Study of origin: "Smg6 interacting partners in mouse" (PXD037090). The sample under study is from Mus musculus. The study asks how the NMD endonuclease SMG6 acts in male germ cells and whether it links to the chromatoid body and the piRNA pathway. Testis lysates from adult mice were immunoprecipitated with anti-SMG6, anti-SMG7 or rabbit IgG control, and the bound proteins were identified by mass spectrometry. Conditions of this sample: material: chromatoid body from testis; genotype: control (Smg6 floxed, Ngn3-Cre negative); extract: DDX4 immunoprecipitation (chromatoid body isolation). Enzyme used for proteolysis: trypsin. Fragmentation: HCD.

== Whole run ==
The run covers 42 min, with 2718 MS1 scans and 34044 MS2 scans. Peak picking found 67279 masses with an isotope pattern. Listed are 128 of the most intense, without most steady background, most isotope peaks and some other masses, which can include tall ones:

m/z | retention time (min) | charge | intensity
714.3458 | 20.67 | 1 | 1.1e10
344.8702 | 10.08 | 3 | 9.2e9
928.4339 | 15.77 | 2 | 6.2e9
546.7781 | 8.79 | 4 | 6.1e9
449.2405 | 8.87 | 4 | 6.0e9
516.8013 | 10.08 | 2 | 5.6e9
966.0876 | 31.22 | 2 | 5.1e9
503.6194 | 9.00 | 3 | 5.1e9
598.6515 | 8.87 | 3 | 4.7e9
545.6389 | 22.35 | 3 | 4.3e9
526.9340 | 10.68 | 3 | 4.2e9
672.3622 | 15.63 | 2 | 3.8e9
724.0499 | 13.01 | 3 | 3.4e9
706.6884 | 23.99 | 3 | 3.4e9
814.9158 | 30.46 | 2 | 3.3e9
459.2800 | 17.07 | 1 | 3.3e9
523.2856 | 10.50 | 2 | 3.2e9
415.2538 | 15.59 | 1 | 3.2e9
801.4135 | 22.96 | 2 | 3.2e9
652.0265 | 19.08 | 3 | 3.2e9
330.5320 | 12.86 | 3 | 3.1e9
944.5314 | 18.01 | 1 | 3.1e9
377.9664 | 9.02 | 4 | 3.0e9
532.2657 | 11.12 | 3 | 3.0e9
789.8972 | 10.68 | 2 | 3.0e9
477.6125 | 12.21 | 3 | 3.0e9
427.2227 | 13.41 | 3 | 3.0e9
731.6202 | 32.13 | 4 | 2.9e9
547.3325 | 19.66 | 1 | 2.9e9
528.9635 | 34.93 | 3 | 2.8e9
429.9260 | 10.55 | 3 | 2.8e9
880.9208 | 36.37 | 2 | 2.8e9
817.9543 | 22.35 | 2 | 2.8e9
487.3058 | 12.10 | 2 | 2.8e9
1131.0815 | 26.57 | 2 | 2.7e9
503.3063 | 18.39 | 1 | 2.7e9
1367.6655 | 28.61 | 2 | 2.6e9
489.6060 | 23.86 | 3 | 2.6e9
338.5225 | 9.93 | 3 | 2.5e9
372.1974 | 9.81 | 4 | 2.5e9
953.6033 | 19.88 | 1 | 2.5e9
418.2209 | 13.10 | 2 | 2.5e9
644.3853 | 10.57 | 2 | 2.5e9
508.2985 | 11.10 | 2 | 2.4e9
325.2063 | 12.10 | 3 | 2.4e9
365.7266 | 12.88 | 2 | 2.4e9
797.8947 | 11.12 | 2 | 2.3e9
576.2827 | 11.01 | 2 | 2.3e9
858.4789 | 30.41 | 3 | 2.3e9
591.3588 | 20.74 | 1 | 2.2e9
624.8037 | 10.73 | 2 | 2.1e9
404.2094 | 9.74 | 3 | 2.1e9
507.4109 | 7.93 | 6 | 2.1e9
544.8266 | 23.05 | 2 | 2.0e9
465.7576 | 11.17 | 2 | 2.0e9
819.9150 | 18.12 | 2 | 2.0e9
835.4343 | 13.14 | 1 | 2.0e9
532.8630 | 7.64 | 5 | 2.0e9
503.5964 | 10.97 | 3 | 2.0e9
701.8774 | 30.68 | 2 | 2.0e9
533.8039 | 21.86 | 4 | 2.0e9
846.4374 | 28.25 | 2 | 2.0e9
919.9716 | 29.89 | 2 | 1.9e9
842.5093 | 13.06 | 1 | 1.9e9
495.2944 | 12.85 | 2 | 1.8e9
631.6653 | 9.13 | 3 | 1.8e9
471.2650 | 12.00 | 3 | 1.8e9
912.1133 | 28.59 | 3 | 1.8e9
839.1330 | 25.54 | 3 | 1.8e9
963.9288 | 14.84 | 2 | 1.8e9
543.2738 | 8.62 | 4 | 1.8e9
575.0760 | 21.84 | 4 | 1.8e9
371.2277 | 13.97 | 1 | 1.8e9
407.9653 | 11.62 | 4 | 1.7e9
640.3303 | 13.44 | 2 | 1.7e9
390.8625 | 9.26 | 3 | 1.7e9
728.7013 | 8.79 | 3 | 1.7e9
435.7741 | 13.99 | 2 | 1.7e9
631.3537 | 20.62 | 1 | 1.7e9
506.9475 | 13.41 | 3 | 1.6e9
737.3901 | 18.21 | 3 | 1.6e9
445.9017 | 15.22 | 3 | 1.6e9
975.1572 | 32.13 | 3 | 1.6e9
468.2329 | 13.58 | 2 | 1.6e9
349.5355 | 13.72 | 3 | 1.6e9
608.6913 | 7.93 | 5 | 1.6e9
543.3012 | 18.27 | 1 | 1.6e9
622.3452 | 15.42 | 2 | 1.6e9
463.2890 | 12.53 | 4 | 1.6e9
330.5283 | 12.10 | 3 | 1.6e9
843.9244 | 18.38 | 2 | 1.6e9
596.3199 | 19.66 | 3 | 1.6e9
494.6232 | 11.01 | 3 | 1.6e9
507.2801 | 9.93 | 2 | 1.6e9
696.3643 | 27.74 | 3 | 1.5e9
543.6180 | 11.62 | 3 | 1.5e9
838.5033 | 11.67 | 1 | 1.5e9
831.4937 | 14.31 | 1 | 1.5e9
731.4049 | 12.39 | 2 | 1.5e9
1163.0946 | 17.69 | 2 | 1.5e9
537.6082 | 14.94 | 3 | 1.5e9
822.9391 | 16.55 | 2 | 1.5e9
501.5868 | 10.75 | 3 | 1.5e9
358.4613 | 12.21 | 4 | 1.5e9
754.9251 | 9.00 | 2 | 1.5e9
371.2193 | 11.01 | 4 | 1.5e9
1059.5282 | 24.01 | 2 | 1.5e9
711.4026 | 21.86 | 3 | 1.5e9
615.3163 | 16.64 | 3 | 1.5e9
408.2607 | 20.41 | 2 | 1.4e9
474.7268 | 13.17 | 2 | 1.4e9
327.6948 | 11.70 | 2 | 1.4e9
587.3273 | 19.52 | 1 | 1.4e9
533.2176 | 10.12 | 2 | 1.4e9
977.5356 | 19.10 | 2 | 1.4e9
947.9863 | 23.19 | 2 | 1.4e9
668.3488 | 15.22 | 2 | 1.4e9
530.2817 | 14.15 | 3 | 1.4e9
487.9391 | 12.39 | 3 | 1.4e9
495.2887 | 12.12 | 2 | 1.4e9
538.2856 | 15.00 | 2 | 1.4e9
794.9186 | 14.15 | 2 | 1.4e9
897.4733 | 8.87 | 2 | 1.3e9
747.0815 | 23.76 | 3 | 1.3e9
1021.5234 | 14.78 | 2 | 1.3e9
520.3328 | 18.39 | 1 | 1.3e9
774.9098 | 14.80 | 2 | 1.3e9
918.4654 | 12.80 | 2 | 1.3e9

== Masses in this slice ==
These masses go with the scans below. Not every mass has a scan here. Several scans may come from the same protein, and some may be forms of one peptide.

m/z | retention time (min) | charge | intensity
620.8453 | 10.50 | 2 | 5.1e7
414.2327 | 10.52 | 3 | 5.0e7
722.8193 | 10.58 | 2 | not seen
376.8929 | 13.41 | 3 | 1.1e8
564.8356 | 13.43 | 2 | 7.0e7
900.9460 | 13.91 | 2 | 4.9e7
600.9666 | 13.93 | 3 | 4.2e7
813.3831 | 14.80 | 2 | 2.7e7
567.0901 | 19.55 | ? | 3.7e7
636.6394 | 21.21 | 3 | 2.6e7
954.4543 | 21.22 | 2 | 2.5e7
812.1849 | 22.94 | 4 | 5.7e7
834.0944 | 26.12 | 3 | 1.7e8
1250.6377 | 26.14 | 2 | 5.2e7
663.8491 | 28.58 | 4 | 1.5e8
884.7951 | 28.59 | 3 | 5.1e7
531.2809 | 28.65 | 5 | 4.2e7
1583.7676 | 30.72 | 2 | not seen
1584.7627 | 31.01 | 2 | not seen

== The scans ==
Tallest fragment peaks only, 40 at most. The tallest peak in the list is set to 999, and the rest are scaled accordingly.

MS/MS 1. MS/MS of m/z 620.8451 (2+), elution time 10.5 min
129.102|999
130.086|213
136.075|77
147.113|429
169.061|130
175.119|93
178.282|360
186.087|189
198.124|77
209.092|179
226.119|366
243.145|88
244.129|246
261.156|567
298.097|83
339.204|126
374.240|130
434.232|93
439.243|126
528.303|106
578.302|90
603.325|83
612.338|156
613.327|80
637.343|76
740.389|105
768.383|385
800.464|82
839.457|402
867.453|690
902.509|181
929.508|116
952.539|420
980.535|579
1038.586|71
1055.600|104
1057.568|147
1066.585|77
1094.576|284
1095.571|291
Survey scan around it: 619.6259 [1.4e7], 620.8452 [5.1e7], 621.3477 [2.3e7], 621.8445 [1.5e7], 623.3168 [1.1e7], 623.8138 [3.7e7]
Sequence: GQPRPTMVLNK
Confidence: 99%
Protein: Synaptonemal complex protein 2 (Sycp2, Q9CUU3)
Peak assignments:
- 147.113: y1
- 261.156: y2
- 374.240: y3
- 1055.600: y9
- 528.303: y9^2+
- 186.087: b2
- 439.243: b4
- 637.343: b6
- 768.383: b7
- 867.453: b8
- 434.232: b8^2+
- 980.535: b9
- 1094.576: b10
- 129.102: y1-18
- 130.086: y1-17
- 243.145: y2-18
- 244.129: y2-17
- 1038.586: y9-17
- 169.061: b2-17
- 740.389: a7
- 839.457: a8
- 952.539: a9
- 1066.585: a10
- 612.338: precursor-17^2+
- 198.124: int. QP-28
- 226.119: int. QP
- 1095.571: b10 iso1

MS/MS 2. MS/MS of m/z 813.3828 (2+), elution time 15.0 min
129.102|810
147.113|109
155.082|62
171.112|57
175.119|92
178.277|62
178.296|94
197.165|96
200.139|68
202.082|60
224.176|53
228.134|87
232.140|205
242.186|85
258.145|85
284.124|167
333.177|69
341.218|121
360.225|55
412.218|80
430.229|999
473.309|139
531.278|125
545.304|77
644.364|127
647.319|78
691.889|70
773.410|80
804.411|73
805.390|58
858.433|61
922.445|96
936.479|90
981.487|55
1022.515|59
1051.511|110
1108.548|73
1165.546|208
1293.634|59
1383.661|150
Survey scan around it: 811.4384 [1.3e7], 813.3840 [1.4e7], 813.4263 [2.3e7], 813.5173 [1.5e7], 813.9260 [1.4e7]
Sequence: NSMKNDYEVVVDGR
Confidence: 99%
Protein: Synaptonemal complex protein 2 (Sycp2, Q9CUU3)
Peak assignments:
- 175.119: y1
- 232.140: y2
- 545.304: y5
- 644.364: y6
- 773.410: y7
- 936.479: y8
- 1051.511: y9
- 1165.546: y10
- 1293.634: y11
- 647.319: y11^2+
- 202.082: b2
Probable second peptide in the scan: KLSSTSVYDLTPGEK/2 at m/z 812.92, with y1 147.113, b2 242.186, y3 333.177, y4 430.229, y5 531.278, y8 922.445, b9 981.487, y10 1108.548, y13 1383.661

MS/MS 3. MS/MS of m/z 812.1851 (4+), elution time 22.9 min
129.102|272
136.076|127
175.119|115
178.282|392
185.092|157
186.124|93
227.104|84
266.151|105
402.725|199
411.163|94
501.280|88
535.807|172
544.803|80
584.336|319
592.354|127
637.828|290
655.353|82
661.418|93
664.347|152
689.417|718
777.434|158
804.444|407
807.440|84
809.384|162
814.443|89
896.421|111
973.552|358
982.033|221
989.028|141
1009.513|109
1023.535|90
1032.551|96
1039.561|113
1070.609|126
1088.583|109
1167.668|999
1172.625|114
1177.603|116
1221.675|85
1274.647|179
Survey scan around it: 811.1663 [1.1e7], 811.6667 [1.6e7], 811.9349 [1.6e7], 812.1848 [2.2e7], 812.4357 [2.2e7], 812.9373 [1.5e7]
Sequence: DPPRLPQPPALSPTSLHSADPPPVLTMERK with an M+1 precursor
Confidence: 90%
Protein: Piwi-like protein 2 (Piwil2, Q8CDG1)
Peak assignments:
- 664.347: y5
- 777.434: y6
- 973.552: y8
- 1070.609: y9
- 535.807: y9^2+
- 1167.668: y10
- 584.336: y10^2+
- 1088.583: y20^2+
- 1172.625: y22^2+
- 814.443: y23^3+
- 804.444: b7
- 402.725: b7^2+
- 982.033: b19^2+
- 1039.561: b20^2+
- 129.102: y1-18
- 1023.535: y19-17^2+
- 185.092: a2
- 807.440: precursor-18^4+
- 266.151: int. PPA
- 411.163: int. HSAD
- 689.417: int. PPRLPQ

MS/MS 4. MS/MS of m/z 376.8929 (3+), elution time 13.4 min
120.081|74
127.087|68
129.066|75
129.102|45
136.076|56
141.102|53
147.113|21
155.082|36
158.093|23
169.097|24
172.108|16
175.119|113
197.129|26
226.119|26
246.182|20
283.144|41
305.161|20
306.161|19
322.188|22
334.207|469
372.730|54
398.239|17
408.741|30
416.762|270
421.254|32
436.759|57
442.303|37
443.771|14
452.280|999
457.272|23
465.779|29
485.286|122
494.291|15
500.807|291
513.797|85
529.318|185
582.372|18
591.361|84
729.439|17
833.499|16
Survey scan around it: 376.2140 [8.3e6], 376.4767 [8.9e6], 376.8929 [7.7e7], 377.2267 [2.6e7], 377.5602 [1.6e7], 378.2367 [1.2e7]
Sequence: AGPAGR[Dimethyl]GLVFR
Confidence: 90%
Protein: Piwi-like protein 2 (Piwil2, Q8CDG1)
Peak assignments:
- 175.119: y1
- 322.188: y2
- 421.254: y3
- 591.361: y5
- 416.762: y7^2+
- 452.280: y8^2+
- 500.807: y9^2+
- 334.207: y9^3+
- 529.318: y10^2+
- 129.066: b2
- 226.119: b3
- 158.093: y1-17
- 305.161: y2-17
- 443.771: y8-17^2+
- 127.087: int. GP-28
- 141.102: int. PA-28
- 155.082: int. GP
- 169.097: int. PA
- 120.081: imm. F

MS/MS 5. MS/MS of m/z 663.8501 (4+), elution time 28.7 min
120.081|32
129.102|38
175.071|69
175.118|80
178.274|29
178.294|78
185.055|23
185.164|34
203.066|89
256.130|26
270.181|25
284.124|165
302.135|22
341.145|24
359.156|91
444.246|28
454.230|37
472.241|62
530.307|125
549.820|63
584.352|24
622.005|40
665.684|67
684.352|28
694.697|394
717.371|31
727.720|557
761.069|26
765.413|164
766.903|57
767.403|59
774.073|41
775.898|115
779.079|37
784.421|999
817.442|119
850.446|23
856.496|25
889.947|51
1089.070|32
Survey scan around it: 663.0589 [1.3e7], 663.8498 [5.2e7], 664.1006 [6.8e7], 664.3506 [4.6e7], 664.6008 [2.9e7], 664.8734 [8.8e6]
Sequence: DSVGLVSMFR[Dimethyl]GMGLDTAFRPPSKR
Confidence: 35%
Protein: Piwi-like protein 2 (Piwil2, Q8CDG1), if the peptide is right
Peak assignments:
- 175.118: y1
- 584.352: y5
- 530.307: y9^2+
- 766.903: y14^2+
- 622.005: y16^3+
- 665.684: y17^3+
- 694.697: y18^3+
- 727.720: y19^3+
- 765.413: y20^3+
- 784.421: y21^3+
- 817.442: y22^3+
- 203.066: b2
- 302.135: b3
- 359.156: b4
- 472.241: b5
- 185.055: b2-18
- 284.124: b3-18
- 341.145: b4-18
- 454.230: b5-18
- 175.071: a2
- 444.246: a5
- 270.181: int. VGL
- 120.081: imm. F
- 767.403: y14^2+ iso1

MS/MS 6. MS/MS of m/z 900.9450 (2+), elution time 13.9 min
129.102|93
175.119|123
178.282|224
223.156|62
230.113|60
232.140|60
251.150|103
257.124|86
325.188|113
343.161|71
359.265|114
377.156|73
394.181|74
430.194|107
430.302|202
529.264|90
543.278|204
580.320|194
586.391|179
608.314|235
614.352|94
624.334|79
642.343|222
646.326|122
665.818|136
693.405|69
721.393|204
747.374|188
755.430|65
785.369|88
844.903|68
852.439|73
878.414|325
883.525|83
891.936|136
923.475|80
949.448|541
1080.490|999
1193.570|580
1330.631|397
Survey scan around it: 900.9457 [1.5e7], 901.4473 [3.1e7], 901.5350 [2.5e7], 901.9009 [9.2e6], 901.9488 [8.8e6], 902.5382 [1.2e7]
Sequence: LTQQHLMAMTSQAQGR
Confidence: 99%
Protein: Synaptonemal complex protein 2 (Sycp2, Q9CUU3)
Peak assignments:
- 175.119: y1
- 232.140: y2
- 646.326: y6
- 747.374: y7
- 878.414: y8
- 949.448: y9
- 1080.490: y10
- 1193.570: y11
- 1330.631: y12
- 665.818: y12^2+
- 608.314: b5
- 721.393: b6
- 852.439: b7
- 923.475: b8
- 785.369: b14^2+
- 325.188: b3-18
- 580.320: a5
- 693.405: a6
- 891.936: precursor-18^2+
- 223.156: int. HL-28
- 230.113: int. TQ
- 251.150: int. HL
- 257.124: int. QQ
- 394.181: int. QQH

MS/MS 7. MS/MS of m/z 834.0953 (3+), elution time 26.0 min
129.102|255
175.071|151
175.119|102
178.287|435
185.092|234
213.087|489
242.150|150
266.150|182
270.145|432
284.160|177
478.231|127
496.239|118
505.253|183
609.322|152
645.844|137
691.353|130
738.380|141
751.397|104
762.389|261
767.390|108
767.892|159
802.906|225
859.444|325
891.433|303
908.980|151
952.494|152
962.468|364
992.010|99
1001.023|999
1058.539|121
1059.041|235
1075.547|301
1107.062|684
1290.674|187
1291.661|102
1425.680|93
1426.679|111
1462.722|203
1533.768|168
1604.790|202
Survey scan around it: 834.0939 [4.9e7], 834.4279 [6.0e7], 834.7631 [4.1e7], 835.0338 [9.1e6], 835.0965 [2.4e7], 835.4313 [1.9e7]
Sequence: SSLPDPSVLAAGDSKLAEASVGWSR
Confidence: 99%
Protein: Piwi-like protein 2 (Piwil2, Q8CDG1)
Peak assignments:
- 175.119: y1
- 505.253: y4
- 691.353: y6
- 762.389: y7
- 891.433: y8
- 962.468: y9
- 1075.547: y10
- 1290.674: y12
- 645.844: y12^2+
- 1462.722: y14
- 1533.768: y15
- 767.390: y15^2+
- 1604.790: y16
- 802.906: y16^2+
- 859.444: y17^2+
- 908.980: y18^2+
- 952.494: y19^2+
- 1001.023: y20^2+
- 1058.539: y21^2+
- 1107.062: y22^2+
- 738.380: y22^3+
- 175.071: b2
- 992.010: y20-18^2+
- 270.145: b3-18
- 185.092: int. PS
- 213.087: int. PD
- 266.150: int. PSV-18
- 284.160: int. PSV
- 496.239: int. PDPSV
- 609.322: int. PDPSVL
- 767.892: y15^2+ iso1
- 1059.041: y21^2+ iso1

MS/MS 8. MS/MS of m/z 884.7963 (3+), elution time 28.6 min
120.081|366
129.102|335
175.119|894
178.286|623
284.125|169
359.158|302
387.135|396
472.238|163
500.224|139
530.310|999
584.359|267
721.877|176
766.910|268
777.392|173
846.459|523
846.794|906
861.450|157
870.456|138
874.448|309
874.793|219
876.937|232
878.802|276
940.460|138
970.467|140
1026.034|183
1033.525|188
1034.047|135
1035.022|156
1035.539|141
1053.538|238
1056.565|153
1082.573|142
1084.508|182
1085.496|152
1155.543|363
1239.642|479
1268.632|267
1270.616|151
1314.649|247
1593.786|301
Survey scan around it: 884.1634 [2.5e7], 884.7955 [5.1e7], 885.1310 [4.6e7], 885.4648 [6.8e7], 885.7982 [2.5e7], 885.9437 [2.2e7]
Sequence: DSVGLVSMFR[Dimethyl]GMGLDTAFRPPSKR
Confidence: 35%
Protein: Piwi-like protein 2 (Piwil2, Q8CDG1), if the peptide is right
Peak assignments:
- 175.119: y1
- 584.359: y5
- 530.310: y9^2+
- 766.910: y14^2+
- 846.459: y23^3+
- 359.158: b4
- 472.238: b5
- 1593.786: b15
- 1035.022: b19^2+
- 1239.642: b23^2+
- 1082.573: y19-17^2+
- 284.125: b3-18
- 878.802: precursor-18^3+
- 120.081: imm. F
- 846.794: y23^3+ iso1

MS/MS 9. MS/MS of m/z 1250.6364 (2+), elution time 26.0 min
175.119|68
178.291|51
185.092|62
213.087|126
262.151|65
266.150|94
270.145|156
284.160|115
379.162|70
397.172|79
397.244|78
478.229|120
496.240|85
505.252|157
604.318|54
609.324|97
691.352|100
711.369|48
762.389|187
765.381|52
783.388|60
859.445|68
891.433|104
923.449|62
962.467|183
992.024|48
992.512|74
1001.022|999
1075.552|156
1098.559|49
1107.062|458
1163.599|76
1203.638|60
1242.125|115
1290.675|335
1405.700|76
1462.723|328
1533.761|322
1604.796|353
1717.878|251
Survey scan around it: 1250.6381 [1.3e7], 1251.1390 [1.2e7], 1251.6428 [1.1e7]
Same neutral mass as scan 7, at another charge and at about the same time. Shared peaks include scan 7's y10, y12, y14, y15, y16, y17^2+, y20^2+ and y22^2+.
Sequence: SSLPDPSVLAAGDSKLAEASVGWSR
Confidence: 99%
Protein: Piwi-like protein 2 (Piwil2, Q8CDG1)
Peak assignments:
- 175.119: y1
- 262.151: y2
- 505.252: y4
- 604.318: y5
- 691.352: y6
- 762.389: y7
- 891.433: y8
- 962.467: y9
- 1075.552: y10
- 1203.638: y11
- 1290.675: y12
- 1405.700: y13
- 1462.723: y14
- 1533.761: y15
- 1604.796: y16
- 1717.878: y17
- 859.445: y17^2+
- 1001.022: y20^2+
- 1107.062: y22^2+
- 783.388: b8
- 992.024: y20-18^2+
- 992.512: y20-17^2+
- 1098.559: y22-17^2+
- 270.145: b3-18
- 765.381: b8-18
- 1242.125: precursor-17^2+
- 185.092: int. PS
- 213.087: int. PD
- 266.150: int. PSV-18
- 284.160: int. PSV
- 397.172: int. PDPS
- 397.244: int. PSVL
- 496.240: int. PDPSV
- 609.324: int. PDPSVL

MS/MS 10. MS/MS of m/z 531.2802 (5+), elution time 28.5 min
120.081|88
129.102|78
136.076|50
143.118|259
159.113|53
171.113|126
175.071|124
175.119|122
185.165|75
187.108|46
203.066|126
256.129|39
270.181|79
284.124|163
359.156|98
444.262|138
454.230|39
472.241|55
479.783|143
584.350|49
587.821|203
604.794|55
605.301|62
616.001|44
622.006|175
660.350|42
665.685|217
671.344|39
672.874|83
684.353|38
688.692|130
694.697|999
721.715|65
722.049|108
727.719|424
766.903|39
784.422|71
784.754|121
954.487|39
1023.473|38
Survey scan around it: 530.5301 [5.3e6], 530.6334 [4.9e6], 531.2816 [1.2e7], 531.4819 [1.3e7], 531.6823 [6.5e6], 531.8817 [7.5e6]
Sequence: DSVGLVSMFR[Dimethyl]GMGLDTAFRPPSKR
Confidence: 80%
Protein: Piwi-like protein 2 (Piwil2, Q8CDG1), if the peptide is right
Peak assignments:
- 175.119: y1
- 584.350: y5
- 444.262: y7^2+
- 479.783: y8^2+
- 587.821: y10^2+
- 672.874: y12^2+
- 766.903: y14^2+
- 622.006: y16^3+
- 665.685: y17^3+
- 694.697: y18^3+
- 727.719: y19^3+
- 784.422: y21^3+
- 203.066: b2
- 359.156: b4
- 472.241: b5
- 284.124: b3-18
- 454.230: b5-18
- 175.071: a2
- 143.118: int. GL-28
- 159.113: int. SV-28
- 171.113: int. GL
- 187.108: int. SV
- 270.181: int. VGL
- 120.081: imm. F
- 784.754: y21^3+ iso1

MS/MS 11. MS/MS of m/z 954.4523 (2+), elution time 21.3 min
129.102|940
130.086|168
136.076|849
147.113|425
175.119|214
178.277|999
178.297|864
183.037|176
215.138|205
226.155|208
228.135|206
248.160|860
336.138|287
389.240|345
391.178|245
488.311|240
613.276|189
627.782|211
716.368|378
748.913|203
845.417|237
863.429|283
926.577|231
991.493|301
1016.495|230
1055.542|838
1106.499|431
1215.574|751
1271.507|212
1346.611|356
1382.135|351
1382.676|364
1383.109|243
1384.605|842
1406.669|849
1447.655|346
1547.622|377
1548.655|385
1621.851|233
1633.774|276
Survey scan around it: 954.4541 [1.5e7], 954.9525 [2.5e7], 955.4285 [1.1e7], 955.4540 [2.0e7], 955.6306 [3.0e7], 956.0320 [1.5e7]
Sequence: ITERDFTQDYDYITK
Confidence: 99%
Protein: Synaptonemal complex protein 2 (Sycp2, Q9CUU3)
Peak assignments:
- 147.113: y1
- 248.160: y2
- 215.138: b2
- 863.429: b7
- 991.493: b8
- 1106.499: b9
- 1384.605: b11
- 129.102: y1-18
- 130.086: y1-17
- 845.417: b7-18
- 136.076: imm. Y

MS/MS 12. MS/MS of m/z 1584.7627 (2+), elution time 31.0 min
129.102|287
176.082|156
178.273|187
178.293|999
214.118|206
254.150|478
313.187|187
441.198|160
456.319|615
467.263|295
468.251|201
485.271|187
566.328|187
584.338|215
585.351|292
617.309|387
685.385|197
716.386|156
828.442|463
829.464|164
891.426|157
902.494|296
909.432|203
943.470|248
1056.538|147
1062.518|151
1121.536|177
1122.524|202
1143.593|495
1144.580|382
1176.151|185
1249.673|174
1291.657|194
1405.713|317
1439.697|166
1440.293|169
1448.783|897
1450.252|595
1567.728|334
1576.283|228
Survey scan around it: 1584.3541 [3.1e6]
Sequence: ATVVNVTSEC[Carbamidomethyl]PLDDVYNFSLN[Deamidated]GADEPVIK with an M+1 precursor
Confidence: 90%
Protein: Synaptonemal complex protein 2 (Sycp2, Q9CUU3)
Peak assignments:
- 456.319: y4
- 585.351: y5
- 828.442: y8
- 943.470: y9
- 1056.538: y10
- 1143.593: y11
- 891.426: y16^2+
- 485.271: b5
- 584.338: b6
- 685.385: b7
- 129.102: y1-18
- 254.150: b3-18
- 467.263: b5-18
- 468.251: b5-17
- 566.328: b6-18
- 313.187: int. VVN
- 441.198: int. PLDD

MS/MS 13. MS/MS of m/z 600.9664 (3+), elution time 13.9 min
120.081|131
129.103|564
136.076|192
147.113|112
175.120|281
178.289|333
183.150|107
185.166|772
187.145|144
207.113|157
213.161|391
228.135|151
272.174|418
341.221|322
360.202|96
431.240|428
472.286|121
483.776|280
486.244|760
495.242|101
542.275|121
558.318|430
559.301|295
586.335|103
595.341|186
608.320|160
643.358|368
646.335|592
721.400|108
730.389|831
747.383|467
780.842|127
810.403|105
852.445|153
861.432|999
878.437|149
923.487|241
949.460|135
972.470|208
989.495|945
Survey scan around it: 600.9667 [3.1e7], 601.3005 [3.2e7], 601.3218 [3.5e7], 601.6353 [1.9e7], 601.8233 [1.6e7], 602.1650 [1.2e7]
Same neutral mass as scan 6, in a different charge state and at about the same time. Shared peaks include that scan's b5, b6, b7, b8, y1, y6, y7 and y9.
Sequence: LTQQHLMAMTSQAQGR
Confidence: 99%
Protein: Synaptonemal complex protein 2 (Sycp2, Q9CUU3)
Peak assignments:
- 175.120: y1
- 360.202: y3
- 431.240: y4
- 559.301: y5
- 646.335: y6
- 747.383: y7
- 878.437: y8
- 949.460: y9
- 608.320: b5
- 721.400: b6
- 852.445: b7
- 923.487: b8
- 542.275: y5-17
- 187.145: a2
Probable second peptide in the scan: IVQMSGNSLPR/2 at m/z 601.32, with b2 213.161, y2 272.174, b3 341.221, y5 586.335, y6 643.358, y7 730.389, y8 861.432, y9 989.495

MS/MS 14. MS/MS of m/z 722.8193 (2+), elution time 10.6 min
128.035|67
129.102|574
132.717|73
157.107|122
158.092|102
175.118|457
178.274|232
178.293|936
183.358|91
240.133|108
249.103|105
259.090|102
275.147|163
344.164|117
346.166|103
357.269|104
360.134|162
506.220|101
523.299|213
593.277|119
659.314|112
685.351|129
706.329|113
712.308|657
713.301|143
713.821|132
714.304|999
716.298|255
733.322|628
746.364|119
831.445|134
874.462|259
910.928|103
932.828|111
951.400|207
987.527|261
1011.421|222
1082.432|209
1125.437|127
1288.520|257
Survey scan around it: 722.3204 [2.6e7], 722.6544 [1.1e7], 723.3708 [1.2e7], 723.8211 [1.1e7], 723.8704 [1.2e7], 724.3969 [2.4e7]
Sequence: RYNPSDSMMSTR
Confidence: 99%
Protein: Synaptonemal complex protein 2 (Sycp2, Q9CUU3)
Peak assignments:
- 175.118: y1
- 712.308: y6
- 1011.421: y9
- 506.220: y9^2+
- 1288.520: y11
- 733.322: b6
- 951.400: b8
- 1082.432: b9
- 157.107: y1-18
- 158.092: y1-17
- 346.166: y3-17
- 716.298: b6-17
- 713.821: precursor-18^2+
- 714.304: precursor-17^2+

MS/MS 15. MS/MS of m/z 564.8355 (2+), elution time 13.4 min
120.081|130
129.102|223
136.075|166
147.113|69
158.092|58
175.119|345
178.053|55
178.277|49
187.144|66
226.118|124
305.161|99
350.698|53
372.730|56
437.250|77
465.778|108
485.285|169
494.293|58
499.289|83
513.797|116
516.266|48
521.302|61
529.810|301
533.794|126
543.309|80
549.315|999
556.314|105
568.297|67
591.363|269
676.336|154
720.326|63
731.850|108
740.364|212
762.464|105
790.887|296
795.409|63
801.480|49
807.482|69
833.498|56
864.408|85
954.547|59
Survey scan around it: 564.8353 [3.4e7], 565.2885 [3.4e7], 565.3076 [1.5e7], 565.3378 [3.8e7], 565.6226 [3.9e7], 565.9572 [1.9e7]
Sequence: AGPAGR[Dimethyl]GLVFR
Confidence: 35%
Protein: Piwi-like protein 2 (Piwil2, Q8CDG1), if the peptide is right
Peak assignments:
- 175.119: y1
- 591.363: y5
- 226.118: b3
- 807.482: b9
- 954.547: b10
- 158.092: y1-17
- 305.161: y2-17
- 120.081: imm. F

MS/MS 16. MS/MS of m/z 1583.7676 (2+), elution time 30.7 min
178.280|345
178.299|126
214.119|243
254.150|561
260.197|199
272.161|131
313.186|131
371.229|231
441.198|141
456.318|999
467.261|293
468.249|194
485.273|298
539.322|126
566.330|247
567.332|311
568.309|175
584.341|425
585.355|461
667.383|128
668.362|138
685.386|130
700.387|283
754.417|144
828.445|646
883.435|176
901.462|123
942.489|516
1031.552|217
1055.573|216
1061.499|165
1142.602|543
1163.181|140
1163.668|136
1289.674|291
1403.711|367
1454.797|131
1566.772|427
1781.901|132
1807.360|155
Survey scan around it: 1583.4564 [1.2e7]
Sequence: ATVVNVTSEC[Carbamidomethyl]PLDDVYNFSLNGADEPVIK
Confidence: 99%
Protein: Synaptonemal complex protein 2 (Sycp2, Q9CUU3)
Peak assignments:
- 260.197: y2
- 456.318: y4
- 585.355: y5
- 700.387: y6
- 828.445: y8
- 942.489: y9
- 1055.573: y10
- 1142.602: y11
- 1289.674: y12
- 1403.711: y13
- 1566.772: y14
- 272.161: b3
- 371.229: b4
- 485.273: b5
- 584.341: b6
- 685.386: b7
- 901.462: b9
- 1061.499: b10
- 254.150: b3-18
- 467.261: b5-18
- 468.249: b5-17
- 566.330: b6-18
- 667.383: b7-18
- 668.362: b7-17
- 754.417: b8-18
- 214.119: int. VN
- 313.186: int. VVN
- 441.198: int. PLDD

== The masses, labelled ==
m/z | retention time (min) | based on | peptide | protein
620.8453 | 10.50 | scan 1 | GQPRPTMVLNK | Sycp2
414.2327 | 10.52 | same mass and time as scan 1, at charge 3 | GQPRPTMVLNK | Sycp2
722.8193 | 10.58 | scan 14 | RYNPSDSMMSTR | Sycp2
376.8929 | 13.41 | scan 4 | AGPAGR[Dimethyl]GLVFR | Piwil2
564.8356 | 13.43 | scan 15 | AGPAGR[Dimethyl]GLVFR (only a guess) | Piwil2, if the peptide is right
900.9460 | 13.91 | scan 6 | LTQQHLMAMTSQAQGR | Sycp2
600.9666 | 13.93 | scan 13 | LTQQHLMAMTSQAQGR | Sycp2
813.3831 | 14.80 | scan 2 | NSMKNDYEVVVDGR | Sycp2
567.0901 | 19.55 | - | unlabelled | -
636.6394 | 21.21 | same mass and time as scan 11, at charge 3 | ITERDFTQDYDYITK | Sycp2
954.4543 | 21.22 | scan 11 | ITERDFTQDYDYITK | Sycp2
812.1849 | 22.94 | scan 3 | DPPRLPQPPALSPTSLHSADPPPVLTMERK with an M+1 precursor | Piwil2
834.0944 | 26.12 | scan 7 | SSLPDPSVLAAGDSKLAEASVGWSR | Piwil2
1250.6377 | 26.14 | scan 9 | SSLPDPSVLAAGDSKLAEASVGWSR | Piwil2
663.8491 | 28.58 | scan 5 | DSVGLVSMFR[Dimethyl]GMGLDTAFRPPSKR (only a guess) | Piwil2, if the peptide is right
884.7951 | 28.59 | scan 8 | DSVGLVSMFR[Dimethyl]GMGLDTAFRPPSKR (only a guess) | Piwil2, if the peptide is right
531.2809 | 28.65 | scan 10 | DSVGLVSMFR[Dimethyl]GMGLDTAFRPPSKR (uncertain) | Piwil2, if the peptide is right
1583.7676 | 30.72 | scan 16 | ATVVNVTSEC[Carbamidomethyl]PLDDVYNFSLNGADEPVIK | Sycp2
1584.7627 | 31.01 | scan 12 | ATVVNVTSEC[Carbamidomethyl]PLDDVYNFSLN[Deamidated]GADEPVIK with an M+1 precursor | Sycp2

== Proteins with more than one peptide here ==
- Scans 1, 2, 6, 11, 12, 13, 14 and 16: 6 peptides of Synaptonemal complex protein 2 (Sycp2, Q9CUU3). These scans cover residues 794-805, 837-865, 964-988, 1100-1114 and 1361-1376 of its 1500 residues.
- Scans 3, 4, 7 and 9: 3 peptides of Piwi-like protein 2 (Piwil2, Q8CDG1). These scans cover residues 40-50, 116-140 and 178-207 of its 971 residues. Scans 5, 8, 10 and 15 may belong here too.